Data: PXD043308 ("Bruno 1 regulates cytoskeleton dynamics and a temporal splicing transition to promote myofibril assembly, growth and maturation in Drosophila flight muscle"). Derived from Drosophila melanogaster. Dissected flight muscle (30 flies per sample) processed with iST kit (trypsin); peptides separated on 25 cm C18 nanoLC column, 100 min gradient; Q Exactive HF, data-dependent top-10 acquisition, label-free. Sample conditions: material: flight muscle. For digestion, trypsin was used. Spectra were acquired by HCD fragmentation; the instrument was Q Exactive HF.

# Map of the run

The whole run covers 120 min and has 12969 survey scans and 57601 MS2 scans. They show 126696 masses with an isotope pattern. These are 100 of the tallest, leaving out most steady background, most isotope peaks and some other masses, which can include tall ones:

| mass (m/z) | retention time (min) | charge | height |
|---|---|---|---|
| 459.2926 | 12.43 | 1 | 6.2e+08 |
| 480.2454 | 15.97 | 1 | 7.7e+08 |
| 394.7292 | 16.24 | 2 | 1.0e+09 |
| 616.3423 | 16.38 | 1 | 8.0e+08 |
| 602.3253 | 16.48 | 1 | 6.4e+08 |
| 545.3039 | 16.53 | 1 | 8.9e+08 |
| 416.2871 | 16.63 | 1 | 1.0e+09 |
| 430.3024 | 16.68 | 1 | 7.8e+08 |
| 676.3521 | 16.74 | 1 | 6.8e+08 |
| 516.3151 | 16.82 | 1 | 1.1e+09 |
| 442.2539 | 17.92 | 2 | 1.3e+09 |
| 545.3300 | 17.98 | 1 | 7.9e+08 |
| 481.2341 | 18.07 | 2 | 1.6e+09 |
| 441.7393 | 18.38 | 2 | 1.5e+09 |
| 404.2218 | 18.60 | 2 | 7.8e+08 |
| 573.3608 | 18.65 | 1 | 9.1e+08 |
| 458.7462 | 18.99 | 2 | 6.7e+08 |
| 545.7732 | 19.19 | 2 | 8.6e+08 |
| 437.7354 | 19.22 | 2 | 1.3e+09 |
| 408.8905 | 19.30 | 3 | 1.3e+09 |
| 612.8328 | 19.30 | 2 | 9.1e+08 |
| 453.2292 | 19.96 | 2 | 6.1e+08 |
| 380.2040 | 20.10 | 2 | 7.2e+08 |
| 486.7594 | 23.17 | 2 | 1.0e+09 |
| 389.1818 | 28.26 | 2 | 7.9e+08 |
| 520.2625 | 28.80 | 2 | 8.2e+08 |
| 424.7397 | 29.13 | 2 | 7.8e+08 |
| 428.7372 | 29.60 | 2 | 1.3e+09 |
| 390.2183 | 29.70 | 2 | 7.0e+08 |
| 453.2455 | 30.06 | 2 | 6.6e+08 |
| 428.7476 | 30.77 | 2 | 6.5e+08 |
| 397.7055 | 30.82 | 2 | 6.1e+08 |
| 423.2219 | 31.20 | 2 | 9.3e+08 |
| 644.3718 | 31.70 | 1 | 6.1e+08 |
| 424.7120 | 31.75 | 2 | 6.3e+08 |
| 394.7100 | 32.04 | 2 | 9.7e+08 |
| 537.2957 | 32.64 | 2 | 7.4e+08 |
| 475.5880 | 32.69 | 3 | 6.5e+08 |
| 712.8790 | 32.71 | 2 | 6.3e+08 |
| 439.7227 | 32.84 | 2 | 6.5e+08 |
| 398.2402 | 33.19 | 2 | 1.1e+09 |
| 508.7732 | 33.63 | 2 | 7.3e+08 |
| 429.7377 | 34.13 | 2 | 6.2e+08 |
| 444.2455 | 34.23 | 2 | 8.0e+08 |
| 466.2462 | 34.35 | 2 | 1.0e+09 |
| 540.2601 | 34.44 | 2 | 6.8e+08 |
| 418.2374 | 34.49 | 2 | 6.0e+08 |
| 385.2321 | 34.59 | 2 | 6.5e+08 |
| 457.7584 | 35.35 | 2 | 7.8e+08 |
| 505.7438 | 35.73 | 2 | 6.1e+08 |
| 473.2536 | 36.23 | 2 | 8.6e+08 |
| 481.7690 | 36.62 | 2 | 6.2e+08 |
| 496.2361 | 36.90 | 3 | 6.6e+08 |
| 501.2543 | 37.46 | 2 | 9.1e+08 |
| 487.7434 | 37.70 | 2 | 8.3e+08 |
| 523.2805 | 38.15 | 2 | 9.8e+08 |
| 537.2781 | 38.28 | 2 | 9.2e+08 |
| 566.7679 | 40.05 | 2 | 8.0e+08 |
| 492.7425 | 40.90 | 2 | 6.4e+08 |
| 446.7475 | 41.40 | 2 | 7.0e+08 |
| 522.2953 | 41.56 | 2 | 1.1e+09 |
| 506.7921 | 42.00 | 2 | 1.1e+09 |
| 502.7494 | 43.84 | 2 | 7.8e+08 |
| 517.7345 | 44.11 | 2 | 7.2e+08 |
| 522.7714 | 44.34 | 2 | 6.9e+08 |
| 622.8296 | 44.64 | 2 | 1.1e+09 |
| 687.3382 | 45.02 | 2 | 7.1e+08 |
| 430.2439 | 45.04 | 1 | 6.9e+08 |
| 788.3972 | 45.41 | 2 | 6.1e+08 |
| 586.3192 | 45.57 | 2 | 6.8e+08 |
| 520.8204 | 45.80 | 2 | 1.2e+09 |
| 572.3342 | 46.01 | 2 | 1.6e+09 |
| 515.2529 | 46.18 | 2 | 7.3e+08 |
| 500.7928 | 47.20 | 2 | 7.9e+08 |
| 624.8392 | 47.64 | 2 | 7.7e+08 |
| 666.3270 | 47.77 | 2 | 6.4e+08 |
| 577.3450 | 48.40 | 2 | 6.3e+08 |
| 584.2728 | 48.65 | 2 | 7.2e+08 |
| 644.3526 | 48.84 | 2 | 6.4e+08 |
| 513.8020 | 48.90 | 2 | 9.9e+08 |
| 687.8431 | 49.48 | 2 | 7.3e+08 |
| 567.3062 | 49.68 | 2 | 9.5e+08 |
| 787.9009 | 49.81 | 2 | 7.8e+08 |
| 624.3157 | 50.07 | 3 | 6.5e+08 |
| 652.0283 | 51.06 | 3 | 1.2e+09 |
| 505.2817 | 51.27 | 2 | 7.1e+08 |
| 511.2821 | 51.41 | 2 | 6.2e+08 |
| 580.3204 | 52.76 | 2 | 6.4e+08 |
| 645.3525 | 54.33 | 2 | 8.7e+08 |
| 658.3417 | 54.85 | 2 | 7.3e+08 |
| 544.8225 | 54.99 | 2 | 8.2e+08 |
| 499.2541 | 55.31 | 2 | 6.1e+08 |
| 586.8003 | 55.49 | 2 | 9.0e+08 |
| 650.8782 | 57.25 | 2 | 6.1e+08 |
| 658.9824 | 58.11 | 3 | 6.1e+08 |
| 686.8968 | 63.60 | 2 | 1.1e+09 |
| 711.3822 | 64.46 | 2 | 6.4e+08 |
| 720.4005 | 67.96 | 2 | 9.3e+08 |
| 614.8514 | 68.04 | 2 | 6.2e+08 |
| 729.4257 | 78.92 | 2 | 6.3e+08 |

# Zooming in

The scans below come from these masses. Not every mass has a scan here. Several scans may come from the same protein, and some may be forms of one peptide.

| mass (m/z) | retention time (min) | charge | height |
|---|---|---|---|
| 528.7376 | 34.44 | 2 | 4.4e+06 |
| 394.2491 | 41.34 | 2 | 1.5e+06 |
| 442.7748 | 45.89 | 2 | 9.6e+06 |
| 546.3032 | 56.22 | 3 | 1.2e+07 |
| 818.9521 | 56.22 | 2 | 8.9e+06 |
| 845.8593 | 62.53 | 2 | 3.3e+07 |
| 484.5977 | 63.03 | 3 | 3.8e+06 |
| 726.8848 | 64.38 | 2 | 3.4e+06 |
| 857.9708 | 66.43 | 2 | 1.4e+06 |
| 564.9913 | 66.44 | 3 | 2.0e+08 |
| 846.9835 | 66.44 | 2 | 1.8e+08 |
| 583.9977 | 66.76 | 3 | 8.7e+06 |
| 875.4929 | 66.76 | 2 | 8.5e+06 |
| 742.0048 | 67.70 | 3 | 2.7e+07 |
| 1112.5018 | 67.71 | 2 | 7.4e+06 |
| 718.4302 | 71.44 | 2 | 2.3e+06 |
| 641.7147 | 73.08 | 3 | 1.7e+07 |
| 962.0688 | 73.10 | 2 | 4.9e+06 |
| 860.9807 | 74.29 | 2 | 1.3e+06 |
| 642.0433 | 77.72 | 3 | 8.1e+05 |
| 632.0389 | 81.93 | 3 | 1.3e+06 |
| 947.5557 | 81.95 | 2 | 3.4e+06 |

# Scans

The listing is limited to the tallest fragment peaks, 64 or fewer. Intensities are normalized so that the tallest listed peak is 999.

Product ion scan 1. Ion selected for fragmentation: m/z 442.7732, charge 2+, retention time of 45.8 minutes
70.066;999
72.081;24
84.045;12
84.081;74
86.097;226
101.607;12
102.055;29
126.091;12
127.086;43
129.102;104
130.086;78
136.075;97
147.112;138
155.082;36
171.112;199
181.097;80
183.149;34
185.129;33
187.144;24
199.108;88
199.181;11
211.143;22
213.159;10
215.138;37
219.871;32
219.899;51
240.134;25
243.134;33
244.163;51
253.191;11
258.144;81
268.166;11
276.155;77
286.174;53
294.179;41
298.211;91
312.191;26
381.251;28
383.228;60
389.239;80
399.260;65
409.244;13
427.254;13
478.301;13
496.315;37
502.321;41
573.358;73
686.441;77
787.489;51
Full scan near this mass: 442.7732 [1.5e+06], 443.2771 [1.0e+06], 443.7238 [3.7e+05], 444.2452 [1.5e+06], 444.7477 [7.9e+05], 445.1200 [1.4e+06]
Peptide call: PTLALIEK
ID confidence: 90%
Assigned peaks: y1 147.11; y2 276.16; y3 389.24; y4 502.32; y5 573.36; y6 686.44; y7 787.49; b2 199.11; b3 312.19; b4 383.23; b5 496.32; y1-H2O 129.10; y1-NH3 130.09; y2-H2O 258.14; b2-H2O 181.10; b3-H2O 294.18; b5-H2O 478.30; a2 171.11; int LA 185.13; int TL-CO 187.14; int TL 215.14; int IE 243.13; int TLA-H2O 268.17; int TLA 286.17; int LAL 298.21; int TLAL 399.26; int ALIE 427.25; immonium P 70.07; immonium E-H2O 84.05; immonium K-NH3 84.08; immonium L/I 86.10; immonium E 102.06

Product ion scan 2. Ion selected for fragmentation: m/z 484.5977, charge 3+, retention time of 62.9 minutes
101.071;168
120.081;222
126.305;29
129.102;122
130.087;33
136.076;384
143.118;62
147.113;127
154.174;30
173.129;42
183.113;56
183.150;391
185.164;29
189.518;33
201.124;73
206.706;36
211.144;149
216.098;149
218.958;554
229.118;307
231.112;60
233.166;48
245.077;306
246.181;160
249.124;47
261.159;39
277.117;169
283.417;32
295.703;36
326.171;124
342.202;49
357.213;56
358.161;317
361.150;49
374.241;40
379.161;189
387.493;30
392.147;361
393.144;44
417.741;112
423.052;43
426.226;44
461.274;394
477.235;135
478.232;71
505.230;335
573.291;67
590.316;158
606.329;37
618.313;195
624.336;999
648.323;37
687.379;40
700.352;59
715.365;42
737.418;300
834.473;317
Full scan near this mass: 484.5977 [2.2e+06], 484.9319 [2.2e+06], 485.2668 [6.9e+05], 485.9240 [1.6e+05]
Peptide call: LDEFLPIYSQVK
ID confidence: 99%
Assigned peaks: y1 147.11; y2 246.18; y3 374.24; y4 461.27; y5 624.34; y6 737.42; y7 834.47; y7++ 417.74; b2 229.12; b3 358.16; b4 505.23; b5 618.31; b6 715.37; y1-H2O 129.10; y1-NH3 130.09; y3-NH3 357.21; y5-H2O 606.33; a2 201.12; a4 477.24; a5 590.32; int LP-CO 183.15; int LP 211.14; int SQ 216.10; int FL-CO 233.17; int DE 245.08; int EF-CO 249.12; int FL 261.16; int EF 277.12; int YSQ-H2O 361.15; int YSQ 379.16; int DEF 392.15; int YSQV 478.23; immonium Q 101.07; immonium F 120.08; immonium Y 136.08

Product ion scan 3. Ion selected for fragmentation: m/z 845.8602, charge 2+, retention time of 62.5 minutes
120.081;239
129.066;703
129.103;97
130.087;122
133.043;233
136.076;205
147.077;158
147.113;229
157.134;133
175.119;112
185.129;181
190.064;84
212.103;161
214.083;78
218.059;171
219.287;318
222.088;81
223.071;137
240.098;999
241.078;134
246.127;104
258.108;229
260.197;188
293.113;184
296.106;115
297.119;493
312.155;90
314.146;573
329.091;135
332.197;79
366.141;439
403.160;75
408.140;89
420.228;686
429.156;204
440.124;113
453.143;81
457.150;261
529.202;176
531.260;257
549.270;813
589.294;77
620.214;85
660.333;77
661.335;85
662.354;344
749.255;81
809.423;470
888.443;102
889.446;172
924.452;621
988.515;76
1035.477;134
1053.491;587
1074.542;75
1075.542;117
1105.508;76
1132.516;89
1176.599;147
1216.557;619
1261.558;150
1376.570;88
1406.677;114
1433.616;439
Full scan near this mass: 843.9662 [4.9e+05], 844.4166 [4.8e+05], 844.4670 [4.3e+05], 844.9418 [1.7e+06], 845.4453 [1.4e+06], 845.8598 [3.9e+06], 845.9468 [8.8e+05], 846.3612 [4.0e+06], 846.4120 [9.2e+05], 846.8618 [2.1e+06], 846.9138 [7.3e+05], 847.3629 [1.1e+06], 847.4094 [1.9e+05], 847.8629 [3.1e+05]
Peptide call: EQGC[+57.0215]YEDFIEC[+57.0215]LK
ID confidence: 99%
Assigned peaks: y1 147.11; y2 260.20; y3 420.23; y4 549.27; y5 662.35; y6 809.42; y7 924.45; y8 1053.49; y9 1216.56; y11 1433.62; b2 258.11; y1-H2O 129.10; y1-NH3 130.09; y4-H2O 531.26; y8-H2O 1035.48; b2-H2O 240.10; b3-H2O 297.12; b4-H2O 457.15; b5-H2O 620.21; b6-H2O 749.26; int GC[+57.0215]-CO 190.06; int GC[+57.0215] 218.06; int YE 293.11; int YED 408.14; int C[+57.0215]YE 453.14; immonium F 120.08; immonium C(cam) 133.04; immonium Y 136.08

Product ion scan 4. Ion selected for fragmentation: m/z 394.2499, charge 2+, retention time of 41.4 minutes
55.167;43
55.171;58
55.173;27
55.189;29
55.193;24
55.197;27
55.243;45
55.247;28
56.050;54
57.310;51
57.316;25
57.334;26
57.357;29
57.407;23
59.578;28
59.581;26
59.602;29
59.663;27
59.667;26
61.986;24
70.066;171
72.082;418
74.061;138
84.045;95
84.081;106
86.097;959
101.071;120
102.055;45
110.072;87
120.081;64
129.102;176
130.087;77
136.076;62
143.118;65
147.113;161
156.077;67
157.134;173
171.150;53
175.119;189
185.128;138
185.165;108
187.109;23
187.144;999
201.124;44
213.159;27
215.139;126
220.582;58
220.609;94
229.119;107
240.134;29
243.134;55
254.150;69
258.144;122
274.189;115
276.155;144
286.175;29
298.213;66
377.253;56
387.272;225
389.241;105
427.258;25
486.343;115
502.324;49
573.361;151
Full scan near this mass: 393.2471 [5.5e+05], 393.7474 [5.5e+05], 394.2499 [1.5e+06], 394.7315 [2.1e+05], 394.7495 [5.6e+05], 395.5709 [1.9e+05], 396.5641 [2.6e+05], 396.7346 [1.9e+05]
Against scan 1, this peptide measures about 97.05 Da lighter. Recurring here: that scan's y1, y2, y3, y4 and y5. Moved by the same mass: that scan's b3 to 215.14 (b2 here), b4 to 286.18 (b3 here).
Peptide call: TLALIEK
ID confidence: 98%
Assigned peaks: y1 147.11; y2 276.16; y3 389.24; y4 502.32; y5 573.36; b2 215.14; b3 286.18; y1-H2O 129.10; y1-NH3 130.09; y2-H2O 258.14; a1 74.06; a2 187.14; int LA-CO 157.13; int LA 185.13; int IE 243.13; int LAL 298.21; int ALIE 427.26; immonium E-H2O 84.05; immonium K-NH3 84.08; immonium L/I 86.10; immonium E 102.06

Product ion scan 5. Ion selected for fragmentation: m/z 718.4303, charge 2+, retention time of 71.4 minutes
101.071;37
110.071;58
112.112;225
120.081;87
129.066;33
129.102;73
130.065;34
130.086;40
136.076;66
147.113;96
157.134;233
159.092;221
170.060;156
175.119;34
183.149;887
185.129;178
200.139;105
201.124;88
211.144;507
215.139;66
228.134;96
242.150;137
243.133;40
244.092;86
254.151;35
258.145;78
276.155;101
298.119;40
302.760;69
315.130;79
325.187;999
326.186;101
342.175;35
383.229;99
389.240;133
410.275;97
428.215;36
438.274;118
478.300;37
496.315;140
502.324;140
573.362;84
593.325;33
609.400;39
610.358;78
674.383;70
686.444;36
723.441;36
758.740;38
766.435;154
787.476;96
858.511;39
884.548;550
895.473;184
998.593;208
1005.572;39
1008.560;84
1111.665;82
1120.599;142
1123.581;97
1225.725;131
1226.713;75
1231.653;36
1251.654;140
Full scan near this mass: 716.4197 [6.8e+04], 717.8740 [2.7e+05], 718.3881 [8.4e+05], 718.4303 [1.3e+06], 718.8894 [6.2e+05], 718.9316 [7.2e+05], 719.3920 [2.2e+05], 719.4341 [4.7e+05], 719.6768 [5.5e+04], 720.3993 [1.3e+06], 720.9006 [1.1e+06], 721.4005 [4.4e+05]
Against scan 1, the neutral mass is about 551.31 Da heavier. The peaks in common include that scan's y1, y2, y3, y4, y5 and y6.
Peptide call: [+26.0157]-ALNLNPTLALIEK
ID confidence: 85%
Other contenders: something else - 15%
Assigned peaks: y1 147.11; y2 276.16; y3 389.24; y4 502.32; y5 573.36; y6 686.44; y8 884.55; y9 998.59; y10 1111.67; y11 1225.73; b2 211.14; b3 325.19; b4 438.27; y1-H2O 129.10; y1-NH3 130.09; y2-H2O 258.15; a2 183.15; a4 410.28; int LA-CO 157.13; int LA 185.13; int LN-CO 200.14; int TL 215.14; int LN 228.13; int IE 243.13; int NLN 342.18; int PTLA 383.23; int PTLAL 496.32; int PTLALI 609.40

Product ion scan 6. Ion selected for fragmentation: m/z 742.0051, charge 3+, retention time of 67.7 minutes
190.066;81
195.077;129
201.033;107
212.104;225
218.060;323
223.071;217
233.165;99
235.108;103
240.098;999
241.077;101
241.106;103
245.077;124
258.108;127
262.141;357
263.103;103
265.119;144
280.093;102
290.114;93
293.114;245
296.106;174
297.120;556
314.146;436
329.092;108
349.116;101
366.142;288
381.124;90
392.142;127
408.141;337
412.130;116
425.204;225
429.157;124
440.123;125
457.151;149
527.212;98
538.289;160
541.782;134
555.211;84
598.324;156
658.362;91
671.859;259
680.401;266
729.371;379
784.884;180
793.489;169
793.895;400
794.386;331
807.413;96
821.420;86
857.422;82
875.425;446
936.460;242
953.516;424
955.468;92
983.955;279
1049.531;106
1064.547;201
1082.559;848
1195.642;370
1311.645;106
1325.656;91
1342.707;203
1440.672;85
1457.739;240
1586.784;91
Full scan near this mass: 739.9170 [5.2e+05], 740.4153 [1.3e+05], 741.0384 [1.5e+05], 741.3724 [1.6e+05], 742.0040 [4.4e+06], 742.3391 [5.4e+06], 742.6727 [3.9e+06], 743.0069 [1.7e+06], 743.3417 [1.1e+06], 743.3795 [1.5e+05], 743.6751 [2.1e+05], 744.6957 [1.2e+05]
Compared with scan 3, this peptide measures about 533.29 Da heavier. Recurring here: scan 3's b2. Moved by the same mass: scan 3's y1 to 680.40 (y5 here), y2 to 793.49 (y6 here), y3 to 953.52 (y7 here), y4 to 1082.56 (y8 here), y5 to 1195.64 (y9 here).
Peptide call: EQGC[+57.0215]YEDFIEC[+57.0215]LK[+14.0157]LYDK
ID confidence: 90%
Assigned peaks: y2 262.14; y3 425.20; y4 538.29; y5 680.40; y6 793.49; y7 953.52; y8 1082.56; y8++ 541.78; y9 1195.64; y9++ 598.32; y10 1342.71; y10++ 671.86; y11 1457.74; y11++ 729.37; y12 1586.78; y12++ 793.90; y13++ 875.43; y15++ 983.96; b2 258.11; y8-H2O 1064.55; y12-H2O++ 784.88; b2-H2O 240.10; b3-H2O 297.12; b4-H2O 457.15; int GC[+57.0215]-CO 190.07; int GC[+57.0215] 218.06; int DF-CO 235.11; int ED 245.08; int DF 263.10; int YE-CO 265.12; int YE 293.11; int GC[+57.0215]Y 381.12; int YED 408.14; int YEDF 555.21

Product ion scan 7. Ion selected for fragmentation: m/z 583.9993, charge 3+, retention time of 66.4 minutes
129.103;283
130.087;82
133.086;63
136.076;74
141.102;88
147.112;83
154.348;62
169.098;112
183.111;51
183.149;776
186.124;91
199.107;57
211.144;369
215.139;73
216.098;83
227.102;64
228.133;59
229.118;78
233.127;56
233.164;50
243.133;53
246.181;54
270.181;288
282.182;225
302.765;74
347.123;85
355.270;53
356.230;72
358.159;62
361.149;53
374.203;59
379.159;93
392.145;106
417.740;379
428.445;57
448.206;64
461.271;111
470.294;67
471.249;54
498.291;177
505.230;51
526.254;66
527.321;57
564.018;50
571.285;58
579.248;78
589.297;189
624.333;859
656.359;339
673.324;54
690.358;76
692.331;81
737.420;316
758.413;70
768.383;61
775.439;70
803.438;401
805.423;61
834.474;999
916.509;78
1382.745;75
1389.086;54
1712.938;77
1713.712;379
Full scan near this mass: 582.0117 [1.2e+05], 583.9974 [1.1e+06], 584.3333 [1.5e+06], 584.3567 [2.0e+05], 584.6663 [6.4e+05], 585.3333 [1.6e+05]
Compared with scan 2, the neutral mass is about 298.20 Da heavier. Shared peaks include that scan's y1, y2, y4, y5, y6, y7 and y7++. Moved by the same mass: that scan's b2 to 527.32 (b4 here), b3 to 656.36 (b5 here), b4 to 803.44 (b6 here), b5 to 916.51 (b7 here).
Peptide call: IK[+57.0215]LDEFLPIYSQVK
ID confidence: 55%
Other contenders: IKLDE[+57.0215]FLPIYSQVK - 10%; [+57.0215]-IKLDEFLPIYSQVK - 10%; something else - 25%
Assigned peaks under the best match: y1 147.11; y2 246.18; y4 461.27; y5 624.33; y6 737.42; y7 834.47; y7++ 417.74; b4 527.32; b5 656.36; b6 803.44; b7 916.51; y1-H2O 129.10; y1-NH3 130.09; y3-H2O 356.23; b2-NH3 282.18; b2-H2O++ 141.10; a6 775.44; int LP-CO 183.15; int LP 211.14; int SQ 216.10; int QV 228.13; int LD 229.12; int LDE 358.16; int YSQ-H2O 361.15; int YSQ 379.16; int DEF 392.15; int LDEF 505.23; int PIYSQ 589.30; immonium Y 136.08

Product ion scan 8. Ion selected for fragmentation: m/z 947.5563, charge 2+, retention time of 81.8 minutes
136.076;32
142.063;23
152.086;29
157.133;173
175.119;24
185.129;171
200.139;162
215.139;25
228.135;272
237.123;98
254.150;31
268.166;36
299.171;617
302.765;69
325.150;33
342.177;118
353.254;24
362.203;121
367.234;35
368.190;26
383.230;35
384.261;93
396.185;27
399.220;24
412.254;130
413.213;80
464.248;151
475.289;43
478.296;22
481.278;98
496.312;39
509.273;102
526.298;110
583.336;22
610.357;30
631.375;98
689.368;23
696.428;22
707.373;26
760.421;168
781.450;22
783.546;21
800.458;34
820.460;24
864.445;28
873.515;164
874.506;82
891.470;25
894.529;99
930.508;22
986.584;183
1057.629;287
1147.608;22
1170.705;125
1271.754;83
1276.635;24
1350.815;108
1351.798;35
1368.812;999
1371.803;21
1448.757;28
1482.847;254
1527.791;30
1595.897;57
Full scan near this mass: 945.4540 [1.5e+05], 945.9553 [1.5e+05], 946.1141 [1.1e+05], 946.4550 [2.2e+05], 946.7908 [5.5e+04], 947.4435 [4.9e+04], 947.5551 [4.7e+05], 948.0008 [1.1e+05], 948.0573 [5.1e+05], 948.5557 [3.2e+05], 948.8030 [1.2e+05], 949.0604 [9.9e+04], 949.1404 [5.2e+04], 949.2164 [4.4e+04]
Peptide call: ALNLNPTLALIEK[+27.9949]LGGTK
ID confidence: 90%
Assigned peaks: y4 362.20; y5 475.29; y6 631.38; y7 760.42; y8 873.52; y9 986.58; y10 1057.63; y11 1170.71; y12 1271.75; y13 1368.81; y14 1482.85; b2 185.13; b3 299.17; b4 412.25; b5 526.30; b17++ 874.51; y13-H2O 1350.82; y13-NH3 1351.80; b5-NH3 509.27; b7-NH3 707.37; b8-NH3 820.46; a2 157.13; a4 384.26; int LN-CO 200.14; int TL 215.14; int LN 228.14; int NLN 342.18; int PTLA 383.23; int PTLAL 496.31

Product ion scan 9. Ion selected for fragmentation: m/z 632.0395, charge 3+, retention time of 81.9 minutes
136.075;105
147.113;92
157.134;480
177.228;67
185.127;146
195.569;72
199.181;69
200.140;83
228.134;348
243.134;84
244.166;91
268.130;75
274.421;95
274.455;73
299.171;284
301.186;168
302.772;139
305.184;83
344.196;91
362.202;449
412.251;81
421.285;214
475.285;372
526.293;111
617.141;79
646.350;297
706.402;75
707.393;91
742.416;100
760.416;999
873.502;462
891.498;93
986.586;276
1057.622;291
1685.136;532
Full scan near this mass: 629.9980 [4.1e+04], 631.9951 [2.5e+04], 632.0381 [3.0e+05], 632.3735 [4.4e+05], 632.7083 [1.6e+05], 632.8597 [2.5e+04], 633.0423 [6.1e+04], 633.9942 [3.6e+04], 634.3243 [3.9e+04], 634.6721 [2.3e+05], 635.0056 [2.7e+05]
Same neutral mass as scan 8, at another charge and at about the same time. The peaks in common include scan 8's b4, b5, y4, y5, y7, y8, y9 and y10.
Peptide call: ALNLNPTLALIEK[+27.9949]LGGTK
ID confidence: 90%
Assigned peaks: y1 147.11; y3 305.18; y4 362.20; y5 475.29; y7 760.42; y8 873.50; y9 986.59; y10 1057.62; b2 185.13; b3 299.17; b4 412.25; b5 526.29; y4-H2O 344.20; y7-H2O 742.42; b9-NH3 891.50; a2 157.13; int LN-CO 200.14; int LN 228.13; int IE 243.13

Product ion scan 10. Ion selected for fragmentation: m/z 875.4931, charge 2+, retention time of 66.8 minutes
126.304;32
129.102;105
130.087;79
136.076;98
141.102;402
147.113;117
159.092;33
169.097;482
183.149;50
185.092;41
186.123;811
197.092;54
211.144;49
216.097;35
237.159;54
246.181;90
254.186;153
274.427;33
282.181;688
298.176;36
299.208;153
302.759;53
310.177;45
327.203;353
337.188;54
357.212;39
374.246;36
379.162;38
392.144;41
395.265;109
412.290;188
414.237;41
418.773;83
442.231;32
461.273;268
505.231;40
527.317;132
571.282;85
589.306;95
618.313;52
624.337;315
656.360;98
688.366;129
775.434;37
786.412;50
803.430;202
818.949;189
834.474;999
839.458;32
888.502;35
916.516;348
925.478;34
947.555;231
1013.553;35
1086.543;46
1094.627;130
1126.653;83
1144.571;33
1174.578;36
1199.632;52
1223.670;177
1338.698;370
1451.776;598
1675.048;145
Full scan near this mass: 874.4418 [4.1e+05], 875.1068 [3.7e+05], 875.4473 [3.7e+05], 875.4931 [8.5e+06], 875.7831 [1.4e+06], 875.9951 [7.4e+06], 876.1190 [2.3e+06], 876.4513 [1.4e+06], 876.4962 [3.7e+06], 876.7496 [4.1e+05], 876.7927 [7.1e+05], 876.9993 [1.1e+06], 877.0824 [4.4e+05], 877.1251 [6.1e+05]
Compared with scan 2, the neutral mass is about 298.20 Da heavier. Recurring here: that scan's y1, y2, y4, y5 and y7. Moved by the same mass: that scan's b2 to 527.32 (b4 here), b3 to 656.36 (b5 here), b4 to 803.43 (b6 here), b5 to 916.52 (b7 here).
Peptide call: IK[+57.0215]LDEFLPIYSQVK
ID confidence: 75%
Other contenders: something else - 25%
Assigned peaks: y1 147.11; y2 246.18; y4 461.27; y5 624.34; y7 834.47; y8 947.56; y9 1094.63; y10 1223.67; y11 1338.70; y12 1451.78; y13++ 818.95; b2 299.21; b3 412.29; b4 527.32; b5 656.36; b6 803.43; b7 916.52; b9 1126.65; y1-H2O 129.10; y1-NH3 130.09; y3-NH3 357.21; b2-NH3 282.18; b3-NH3 395.27; b6-NH3 786.41; a6 775.43; int LP-CO 183.15; int LP 211.14; int SQ 216.10; int YSQ 379.16; int DEF 392.14; int K[+57.0215]LD 414.24; int LDEF 505.23; int PIYSQV 688.37; immonium Y 136.08

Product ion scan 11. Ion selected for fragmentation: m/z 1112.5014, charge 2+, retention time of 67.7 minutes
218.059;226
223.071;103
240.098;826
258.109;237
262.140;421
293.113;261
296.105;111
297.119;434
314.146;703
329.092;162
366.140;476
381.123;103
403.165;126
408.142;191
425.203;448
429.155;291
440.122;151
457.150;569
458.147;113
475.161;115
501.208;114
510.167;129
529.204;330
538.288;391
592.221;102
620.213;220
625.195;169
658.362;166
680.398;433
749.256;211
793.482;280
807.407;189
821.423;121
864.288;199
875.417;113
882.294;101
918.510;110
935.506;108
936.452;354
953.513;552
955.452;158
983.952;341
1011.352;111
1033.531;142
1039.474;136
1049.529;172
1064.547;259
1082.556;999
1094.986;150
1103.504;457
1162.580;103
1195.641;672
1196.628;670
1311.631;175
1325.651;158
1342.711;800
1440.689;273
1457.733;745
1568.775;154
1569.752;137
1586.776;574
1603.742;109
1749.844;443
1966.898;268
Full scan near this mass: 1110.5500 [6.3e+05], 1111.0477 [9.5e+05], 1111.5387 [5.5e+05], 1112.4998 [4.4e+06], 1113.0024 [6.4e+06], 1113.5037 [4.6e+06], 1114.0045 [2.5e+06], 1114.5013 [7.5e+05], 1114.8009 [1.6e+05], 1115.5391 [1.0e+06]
Same neutral mass as scan 6, in a different charge state and at about the same time. Recurring here: that scan's y7, y8, y9, y10, y11, y12, y13++ and y15++.
Peptide call: EQGC[+57.0215]YEDFIEC[+57.0215]LK[+14.0157]LYDK
ID confidence: 90%
Assigned peaks: y2 262.14; y3 425.20; y4 538.29; y5 680.40; y6 793.48; y7 953.51; y8 1082.56; y9 1195.64; y10 1342.71; y11 1457.73; y12 1586.78; y13 1749.84; y13++ 875.42; y15 1966.90; y15++ 983.95; b2 258.11; b4 475.16; b7 882.29; y7-H2O 935.51; y8-H2O 1064.55; y12-H2O 1568.78; y12-NH3 1569.75; y16-NH3++ 1039.47; b2-H2O 240.10; b3-H2O 297.12; b4-H2O 457.15; b5-H2O 620.21; b6-H2O 749.26; b7-H2O 864.29; b8-H2O 1011.35; p-H2O++ 1103.50; int GC[+57.0215] 218.06; int YE 293.11; int GC[+57.0215]Y 381.12; int IEC[+57.0215] 403.17; int YED 408.14; int GC[+57.0215]YE 510.17

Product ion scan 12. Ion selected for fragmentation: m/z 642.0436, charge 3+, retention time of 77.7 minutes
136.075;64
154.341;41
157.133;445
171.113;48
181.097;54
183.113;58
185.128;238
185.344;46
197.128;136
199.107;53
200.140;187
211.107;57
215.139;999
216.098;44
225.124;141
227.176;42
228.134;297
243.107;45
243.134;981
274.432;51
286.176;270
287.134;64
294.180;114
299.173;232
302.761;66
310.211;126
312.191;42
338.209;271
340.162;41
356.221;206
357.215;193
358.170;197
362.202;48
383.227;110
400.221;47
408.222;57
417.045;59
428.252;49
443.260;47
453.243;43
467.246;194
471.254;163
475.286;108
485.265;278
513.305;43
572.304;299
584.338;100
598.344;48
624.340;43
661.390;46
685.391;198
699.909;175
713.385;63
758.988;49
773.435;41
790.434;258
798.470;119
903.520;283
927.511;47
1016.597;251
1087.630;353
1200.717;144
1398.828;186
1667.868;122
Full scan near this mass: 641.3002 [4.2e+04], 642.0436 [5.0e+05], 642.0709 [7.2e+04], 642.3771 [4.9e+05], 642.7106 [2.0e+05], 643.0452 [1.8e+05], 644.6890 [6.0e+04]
Relative to scan 8, this peptide measures about 30.01 Da heavier. The peaks in common include that scan's b2, b3, y4 and y5. Moved by the same mass: that scan's y6 to 661.39, y7 to 790.43, y8 to 903.52, y9 to 1016.60, y10 to 1087.63.
Peptide call: ALNLNPTLALIEK[+58.0055]LGGTK
ID confidence: 75%
Other contenders: something else - 25%
Assigned peaks: y4 362.20; y5 475.29; y6 661.39; y7 790.43; y8 903.52; y9 1016.60; y10 1087.63; y11 1200.72; y13 1398.83; y13++ 699.91; b2 185.13; b3 299.17; y8-H2O++ 443.26; b14-NH3++ 773.44; a2 157.13; int GGT 216.10; int LGG 228.13; int TLA 286.18; int PTL-H2O 294.18; int PTL 312.19; int K[+58.0055]LG 357.22; int PTLA 383.23

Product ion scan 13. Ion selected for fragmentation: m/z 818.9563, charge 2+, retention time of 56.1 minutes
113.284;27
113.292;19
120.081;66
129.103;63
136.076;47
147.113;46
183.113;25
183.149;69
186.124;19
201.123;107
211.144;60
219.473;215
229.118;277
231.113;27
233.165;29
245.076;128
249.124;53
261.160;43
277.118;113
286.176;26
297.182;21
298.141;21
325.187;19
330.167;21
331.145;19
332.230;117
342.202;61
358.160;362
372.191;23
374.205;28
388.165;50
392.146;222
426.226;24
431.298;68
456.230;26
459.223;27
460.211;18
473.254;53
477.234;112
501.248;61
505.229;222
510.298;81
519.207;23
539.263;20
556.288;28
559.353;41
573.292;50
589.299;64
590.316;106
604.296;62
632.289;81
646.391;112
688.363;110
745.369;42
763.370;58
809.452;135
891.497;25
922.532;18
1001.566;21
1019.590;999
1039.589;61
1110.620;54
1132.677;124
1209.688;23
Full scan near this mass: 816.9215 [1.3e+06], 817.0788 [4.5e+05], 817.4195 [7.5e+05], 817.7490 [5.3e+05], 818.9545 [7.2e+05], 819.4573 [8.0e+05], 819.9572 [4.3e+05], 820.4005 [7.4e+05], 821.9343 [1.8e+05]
Relative to scan 2, this peptide measures about 185.13 Da heavier. Shared peaks include scan 2's b2, b3, b4 and y1. Moved by the same mass: scan 2's y2 to 431.30 (y3 here), y4 to 646.39 (y5 here), y5 to 809.45 (y6 here), y6 to 922.53 (y7 here), y7 to 1019.59 (y8 here).
Peptide call: LDEFLPIYSQVK[+57.0215]K
ID confidence: 90%
Assigned peaks: y1 147.11; y2 332.23; y3 431.30; y4 559.35; y5 646.39; y6 809.45; y7 922.53; y8 1019.59; y8++ 510.30; y9 1132.68; b2 229.12; b3 358.16; b4 505.23; y1-H2O 129.10; a2 201.12; a3 330.17; a4 477.23; int LP-CO 183.15; int LP 211.14; int FL-CO 233.17; int DE 245.08; int EF-CO 249.12; int FL 261.16; int EF 277.12; int PIY 374.21; int DEF 392.15; int PIYSQ 589.30; int PIYSQV 688.36; immonium F 120.08; immonium Y 136.08

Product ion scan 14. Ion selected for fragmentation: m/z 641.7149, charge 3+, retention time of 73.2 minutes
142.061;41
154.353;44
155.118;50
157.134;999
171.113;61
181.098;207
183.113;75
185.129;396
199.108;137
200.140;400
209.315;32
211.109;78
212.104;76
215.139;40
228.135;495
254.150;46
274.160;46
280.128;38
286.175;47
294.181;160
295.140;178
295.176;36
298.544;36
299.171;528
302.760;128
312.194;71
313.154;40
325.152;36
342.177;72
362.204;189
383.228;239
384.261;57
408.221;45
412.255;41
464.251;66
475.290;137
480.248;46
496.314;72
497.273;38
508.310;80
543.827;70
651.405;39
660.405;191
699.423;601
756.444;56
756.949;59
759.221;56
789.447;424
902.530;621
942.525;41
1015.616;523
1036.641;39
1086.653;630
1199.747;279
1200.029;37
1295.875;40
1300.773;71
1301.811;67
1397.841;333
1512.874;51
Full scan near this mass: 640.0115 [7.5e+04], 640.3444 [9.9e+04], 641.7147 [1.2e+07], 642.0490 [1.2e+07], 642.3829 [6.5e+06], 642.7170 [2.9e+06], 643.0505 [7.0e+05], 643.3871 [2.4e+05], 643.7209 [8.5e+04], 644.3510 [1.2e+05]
Against scan 8, the neutral mass is about 29.02 Da heavier. Shared peaks include scan 8's b2, b3, b4, y4 and y5. Shifted by that mass: that scan's y6 to 660.41, y7 to 789.45, y8 to 902.53, y9 to 1015.62, y10 to 1086.65.
Peptide call: ALNLNPTLALIEK[+57.0215]LGGTK
ID confidence: 90%
Assigned peaks: y4 362.20; y5 475.29; y6 660.41; y7 789.45; y8 902.53; y9 1015.62; y9++ 508.31; y10 1086.65; y10++ 543.83; y11 1199.75; y12 1300.77; y13 1397.84; y13++ 699.42; y14++ 756.44; b2 185.13; b3 299.17; b4 412.26; a2 157.13; a4 384.26; int LG 171.11; int PT-H2O 181.10; int PT 199.11; int LN-CO 200.14; int NP 212.10; int TL 215.14; int LN 228.14; int TLA 286.18; int PTL-H2O 294.18; int NPT-H2O 295.14; int PTL 312.19; int NPT 313.15; int NLN 342.18; int PTLA 383.23; int PTLAL 496.31; y14++ M+1 756.95

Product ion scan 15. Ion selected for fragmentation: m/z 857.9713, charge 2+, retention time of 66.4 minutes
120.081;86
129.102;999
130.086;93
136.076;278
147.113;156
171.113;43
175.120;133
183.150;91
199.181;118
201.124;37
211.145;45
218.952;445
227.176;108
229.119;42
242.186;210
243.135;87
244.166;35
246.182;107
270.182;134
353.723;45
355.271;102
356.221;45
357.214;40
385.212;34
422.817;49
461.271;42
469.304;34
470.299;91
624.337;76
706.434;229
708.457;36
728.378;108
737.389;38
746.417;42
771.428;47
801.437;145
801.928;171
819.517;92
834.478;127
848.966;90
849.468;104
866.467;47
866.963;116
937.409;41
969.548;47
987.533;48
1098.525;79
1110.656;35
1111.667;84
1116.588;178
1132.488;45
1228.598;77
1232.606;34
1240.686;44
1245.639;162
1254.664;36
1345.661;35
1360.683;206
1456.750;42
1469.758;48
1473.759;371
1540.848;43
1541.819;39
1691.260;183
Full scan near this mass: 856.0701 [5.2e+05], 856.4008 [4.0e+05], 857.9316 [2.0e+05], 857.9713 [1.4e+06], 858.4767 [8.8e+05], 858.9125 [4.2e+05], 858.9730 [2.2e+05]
Peptide call: unidentified

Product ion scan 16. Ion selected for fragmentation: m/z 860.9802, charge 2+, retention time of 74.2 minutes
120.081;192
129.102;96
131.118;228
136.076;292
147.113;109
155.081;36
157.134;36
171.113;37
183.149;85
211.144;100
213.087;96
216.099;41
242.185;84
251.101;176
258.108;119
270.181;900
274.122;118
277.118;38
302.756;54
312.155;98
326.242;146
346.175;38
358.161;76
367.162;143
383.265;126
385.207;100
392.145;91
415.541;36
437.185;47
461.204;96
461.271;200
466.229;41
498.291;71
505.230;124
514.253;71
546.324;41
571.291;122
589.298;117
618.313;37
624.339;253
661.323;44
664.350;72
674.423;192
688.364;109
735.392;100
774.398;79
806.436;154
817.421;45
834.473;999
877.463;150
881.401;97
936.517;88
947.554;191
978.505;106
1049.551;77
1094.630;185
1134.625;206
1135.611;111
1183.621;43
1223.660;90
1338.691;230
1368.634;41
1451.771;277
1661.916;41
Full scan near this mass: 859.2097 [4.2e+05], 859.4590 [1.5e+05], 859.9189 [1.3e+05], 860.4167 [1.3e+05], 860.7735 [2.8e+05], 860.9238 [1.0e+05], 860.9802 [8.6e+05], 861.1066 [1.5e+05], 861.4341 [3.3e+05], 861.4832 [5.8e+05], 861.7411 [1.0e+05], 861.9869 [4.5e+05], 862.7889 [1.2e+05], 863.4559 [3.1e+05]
Relative to scan 2, the neutral mass is about 269.17 Da heavier. The peaks in common include that scan's y1, y4, y5 and y7. Shifted by that mass: scan 2's b2 to 498.29 (b4 here), b4 to 774.40 (b6 here).
Peptide call: IK[+27.9949]LDEFLPIYSQVK
ID confidence: 85%
Other contenders: something else - 15%
Assigned peaks: y1 147.11; y4 461.27; y5 624.34; y7 834.47; y8 947.55; y9 1094.63; y10 1223.66; y11 1338.69; y12 1451.77; b2 270.18; b3 383.27; b4 498.29; b6 774.40; y1-H2O 129.10; a2 242.19; int LP-CO 183.15; int LP 211.14; int SQ 216.10; int YS 251.10; int EF 277.12; int LDE 358.16; int K[+27.9949]LD 385.21; int DEF 392.15; int LDEF 505.23; int K[+27.9949]LDE 514.25; int PIYSQ 589.30; int PIYSQV 688.36; immonium F 120.08; immonium Y 136.08

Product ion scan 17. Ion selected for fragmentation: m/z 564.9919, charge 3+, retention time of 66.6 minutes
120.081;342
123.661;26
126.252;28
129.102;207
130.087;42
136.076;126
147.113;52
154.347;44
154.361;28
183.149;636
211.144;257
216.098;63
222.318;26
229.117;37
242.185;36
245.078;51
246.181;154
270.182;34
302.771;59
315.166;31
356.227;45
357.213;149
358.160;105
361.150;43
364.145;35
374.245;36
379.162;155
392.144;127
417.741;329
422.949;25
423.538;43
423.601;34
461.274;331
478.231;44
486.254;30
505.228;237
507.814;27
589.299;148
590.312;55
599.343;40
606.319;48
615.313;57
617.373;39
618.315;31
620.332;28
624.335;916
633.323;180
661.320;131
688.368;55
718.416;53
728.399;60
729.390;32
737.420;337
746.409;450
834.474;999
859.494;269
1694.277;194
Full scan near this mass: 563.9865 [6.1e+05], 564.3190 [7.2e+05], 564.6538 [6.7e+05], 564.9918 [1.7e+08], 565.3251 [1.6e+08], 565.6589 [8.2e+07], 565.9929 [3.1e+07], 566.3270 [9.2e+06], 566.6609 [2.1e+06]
Compared with scan 16, this peptide measures about 27.99 Da lighter. Recurring here: that scan's y1, y4, y5 and y7. Shifted by that mass: that scan's b2 to 242.19, b6 to 746.41.
Peptide call: IKLDEFLPIYSQVK
ID confidence: 99%
Assigned peaks: y1 147.11; y2 246.18; y3 374.25; y4 461.27; y5 624.34; y6 737.42; y7 834.47; y7++ 417.74; b2 242.19; b5 599.34; b6 746.41; b7 859.49; y1-H2O 129.10; y1-NH3 130.09; y3-H2O 356.23; y3-NH3 357.21; y5-H2O 606.32; b6-H2O 728.40; b6-NH3 729.39; a6 718.42; int LP-CO 183.15; int LP 211.14; int SQ 216.10; int LD 229.12; int DE 245.08; int SQV 315.17; int LDE 358.16; int YSQ-H2O 361.15; int YSQ 379.16; int DEF 392.14; int YSQV 478.23; int KLDE 486.25; int LDEF 505.23; int PIYSQ 589.30; int PIYSQV 688.37; immonium F 120.08; immonium Y 136.08

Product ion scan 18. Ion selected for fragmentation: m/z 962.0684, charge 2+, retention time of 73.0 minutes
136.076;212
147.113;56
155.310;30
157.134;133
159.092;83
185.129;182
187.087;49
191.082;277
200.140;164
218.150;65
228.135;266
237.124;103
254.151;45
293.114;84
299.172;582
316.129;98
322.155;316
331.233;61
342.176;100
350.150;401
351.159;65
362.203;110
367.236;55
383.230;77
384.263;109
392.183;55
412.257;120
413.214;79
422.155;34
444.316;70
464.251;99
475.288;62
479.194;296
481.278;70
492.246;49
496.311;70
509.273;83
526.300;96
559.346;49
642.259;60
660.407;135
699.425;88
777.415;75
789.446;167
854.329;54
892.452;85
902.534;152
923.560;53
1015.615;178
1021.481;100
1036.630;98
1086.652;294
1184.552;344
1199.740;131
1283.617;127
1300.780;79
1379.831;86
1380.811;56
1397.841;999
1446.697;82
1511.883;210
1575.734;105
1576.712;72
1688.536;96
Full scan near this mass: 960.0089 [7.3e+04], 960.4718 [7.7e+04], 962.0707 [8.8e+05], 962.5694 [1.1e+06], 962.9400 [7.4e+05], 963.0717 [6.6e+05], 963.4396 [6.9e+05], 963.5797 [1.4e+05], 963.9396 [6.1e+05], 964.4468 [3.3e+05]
Same neutral mass as scan 14, at another charge and at about the same time. The peaks in common include that scan's y7, y8, y9, y10, y11, y12, y13 and y13++.
Peptide call: ALNLNPTLALIEK[+57.0215]LGGTK
ID confidence: 90%
Assigned peaks: y1 147.11; y4 362.20; y5 475.29; y6 660.41; y7 789.45; y8 902.53; y9 1015.62; y10 1086.65; y11 1199.74; y12 1300.78; y13 1397.84; y13++ 699.43; y14 1511.88; b2 185.13; b3 299.17; b4 412.26; b5 526.30; y13-H2O 1379.83; y13-NH3 1380.81; b5-NH3 509.27; a2 157.13; a4 384.26; int LN-CO 200.14; int LN 228.14; int NLN 342.18; int PTLA 383.23; int PTLAL 496.31

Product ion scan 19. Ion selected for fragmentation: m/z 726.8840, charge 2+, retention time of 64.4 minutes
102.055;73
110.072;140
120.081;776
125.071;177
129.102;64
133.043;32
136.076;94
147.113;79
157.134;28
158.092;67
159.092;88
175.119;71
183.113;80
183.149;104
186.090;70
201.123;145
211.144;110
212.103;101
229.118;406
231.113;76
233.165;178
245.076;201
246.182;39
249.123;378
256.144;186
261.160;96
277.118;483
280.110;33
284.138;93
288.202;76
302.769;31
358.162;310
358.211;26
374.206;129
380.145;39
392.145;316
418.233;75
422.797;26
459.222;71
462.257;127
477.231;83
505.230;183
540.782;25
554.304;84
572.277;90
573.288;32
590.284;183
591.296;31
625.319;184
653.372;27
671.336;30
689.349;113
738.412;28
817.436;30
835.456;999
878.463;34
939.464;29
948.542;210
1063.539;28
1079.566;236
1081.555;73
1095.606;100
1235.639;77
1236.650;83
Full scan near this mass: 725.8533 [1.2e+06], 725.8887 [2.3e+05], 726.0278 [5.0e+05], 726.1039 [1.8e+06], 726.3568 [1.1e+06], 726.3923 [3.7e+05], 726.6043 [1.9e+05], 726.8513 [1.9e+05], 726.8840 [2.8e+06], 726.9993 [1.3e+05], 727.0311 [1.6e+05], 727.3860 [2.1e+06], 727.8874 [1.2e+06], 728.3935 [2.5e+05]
Compared with scan 2, this peptide measures about 0.98 Da heavier. Recurring here: scan 2's b2, b3, b4, y1 and y2. Moved by the same mass, divided by the ion's charge: that scan's y4 to 462.26, y5 to 625.32, y6 to 738.41, y7 to 835.46, y7++ to 418.23.
Peptide call: LDEFLPIYSQ[+0.9840]VK
ID confidence: 95%
Assigned peaks: y1 147.11; y2 246.18; y4 462.26; y5 625.32; y6 738.41; y7 835.46; y7++ 418.23; y8 948.54; y9 1095.61; b2 229.12; b3 358.16; b4 505.23; y1-H2O 129.10; a2 201.12; int LP-CO 183.15; int LP 211.14; int FL-CO 233.17; int DE 245.08; int EF-CO 249.12; int FL 261.16; int EF 277.12; int FLP 358.21; int PIY 374.21; int YSQ[+0.9840] 380.15; int DEF 392.15; int PIYSQ[+0.9840] 590.28; int PIYSQ[+0.9840]V 689.35; immonium E 102.06; immonium F 120.08; immonium Y 136.08

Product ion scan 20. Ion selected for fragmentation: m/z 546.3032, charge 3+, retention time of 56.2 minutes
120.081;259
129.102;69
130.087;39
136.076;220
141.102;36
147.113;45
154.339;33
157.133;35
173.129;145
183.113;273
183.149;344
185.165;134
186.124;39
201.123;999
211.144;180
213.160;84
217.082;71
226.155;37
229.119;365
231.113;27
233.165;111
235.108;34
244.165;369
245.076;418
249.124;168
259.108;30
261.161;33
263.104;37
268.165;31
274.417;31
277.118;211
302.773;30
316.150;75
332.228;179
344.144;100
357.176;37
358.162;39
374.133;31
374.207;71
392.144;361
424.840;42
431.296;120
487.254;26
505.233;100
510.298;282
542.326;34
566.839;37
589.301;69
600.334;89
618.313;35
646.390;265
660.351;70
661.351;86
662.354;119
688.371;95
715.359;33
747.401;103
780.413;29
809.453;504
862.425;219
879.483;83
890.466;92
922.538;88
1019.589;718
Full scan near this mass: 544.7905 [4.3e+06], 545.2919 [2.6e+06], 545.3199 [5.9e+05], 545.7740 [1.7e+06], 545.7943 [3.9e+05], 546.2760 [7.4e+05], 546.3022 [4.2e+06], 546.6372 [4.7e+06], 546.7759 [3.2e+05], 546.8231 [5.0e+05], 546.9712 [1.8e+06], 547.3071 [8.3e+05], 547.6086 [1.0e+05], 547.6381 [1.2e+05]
The same neutral mass as scan 13, in a different charge state and at about the same time. Shared peaks include scan 13's y1, y2, y3, y5, y6, y7, y8 and y8++.
Peptide call: LDEFLPIYSQVK[+57.0215]K
ID confidence: 90%
Assigned peaks: y1 147.11; y2 332.23; y3 431.30; y5 646.39; y6 809.45; y7 922.54; y8 1019.59; y8++ 510.30; y9++ 566.84; b2 229.12; b3 358.16; b4 505.23; b5 618.31; b6 715.36; y1-H2O 129.10; y1-NH3 130.09; y4-NH3 542.33; a2 201.12; int LP-CO 183.15; int LP 211.14; int DE-CO 217.08; int FL-CO 233.17; int DE 245.08; int EF-CO 249.12; int EF-H2O 259.11; int FL 261.16; int EF 277.12; int DEF-H2O 374.13; int PIY 374.21; int DEF 392.14; int EFLP 487.25; int PIYSQ 589.30; int PIYSQV 688.37; immonium F 120.08; immonium Y 136.08

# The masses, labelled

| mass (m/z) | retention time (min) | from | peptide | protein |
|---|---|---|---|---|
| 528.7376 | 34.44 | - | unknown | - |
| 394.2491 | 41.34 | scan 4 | TLALIEK | Mlc1 |
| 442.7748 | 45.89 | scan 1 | PTLALIEK | Mlc1 |
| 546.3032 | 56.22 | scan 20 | LDEFLPIYSQVK[+57.0215]K | Mlc1 |
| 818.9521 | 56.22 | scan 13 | LDEFLPIYSQVK[+57.0215]K | Mlc1 |
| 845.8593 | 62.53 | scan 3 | EQGC[+57.0215]YEDFIEC[+57.0215]LK | Mlc1 |
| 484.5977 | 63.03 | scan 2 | LDEFLPIYSQVK | Mlc1 |
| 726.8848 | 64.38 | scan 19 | LDEFLPIYSQ[+0.9840]VK | Mlc1 |
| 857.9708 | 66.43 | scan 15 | unknown | - |
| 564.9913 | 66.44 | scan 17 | IKLDEFLPIYSQVK | Mlc1 |
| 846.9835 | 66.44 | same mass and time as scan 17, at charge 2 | IKLDEFLPIYSQVK | Mlc1 |
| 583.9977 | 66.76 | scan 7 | IK[+57.0215]LDEFLPIYSQVK (uncertain) | Mlc1, if the peptide is right |
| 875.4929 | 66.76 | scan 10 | IK[+57.0215]LDEFLPIYSQVK (uncertain) | Mlc1, if the peptide is right |
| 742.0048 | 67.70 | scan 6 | EQGC[+57.0215]YEDFIEC[+57.0215]LK[+14.0157]LYDK | Mlc1 |
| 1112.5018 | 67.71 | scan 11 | EQGC[+57.0215]YEDFIEC[+57.0215]LK[+14.0157]LYDK | Mlc1 |
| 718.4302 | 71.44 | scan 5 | [+26.0157]-ALNLNPTLALIEK | Mlc1 |
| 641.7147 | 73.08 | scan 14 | ALNLNPTLALIEK[+57.0215]LGGTK | Mlc1 |
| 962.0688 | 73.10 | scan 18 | ALNLNPTLALIEK[+57.0215]LGGTK | Mlc1 |
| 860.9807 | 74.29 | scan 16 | IK[+27.9949]LDEFLPIYSQVK | Mlc1 |
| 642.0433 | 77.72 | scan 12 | ALNLNPTLALIEK[+58.0055]LGGTK (uncertain) | Mlc1, if the peptide is right |
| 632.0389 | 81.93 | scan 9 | ALNLNPTLALIEK[+27.9949]LGGTK | Mlc1 |
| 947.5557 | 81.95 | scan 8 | ALNLNPTLALIEK[+27.9949]LGGTK | Mlc1 |

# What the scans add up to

- Scans 1, 2, 3, 4, 5, 6, 8, 9, 11, 13, 14, 16, 17, 18, 19 and 20: 9 peptides of Myosin light chain alkali (Mlc1, P06742). These scans cover residues 37-54, 61-75 and 78-94 of its 155 residues. Scans 7, 10 and 12 may belong here too.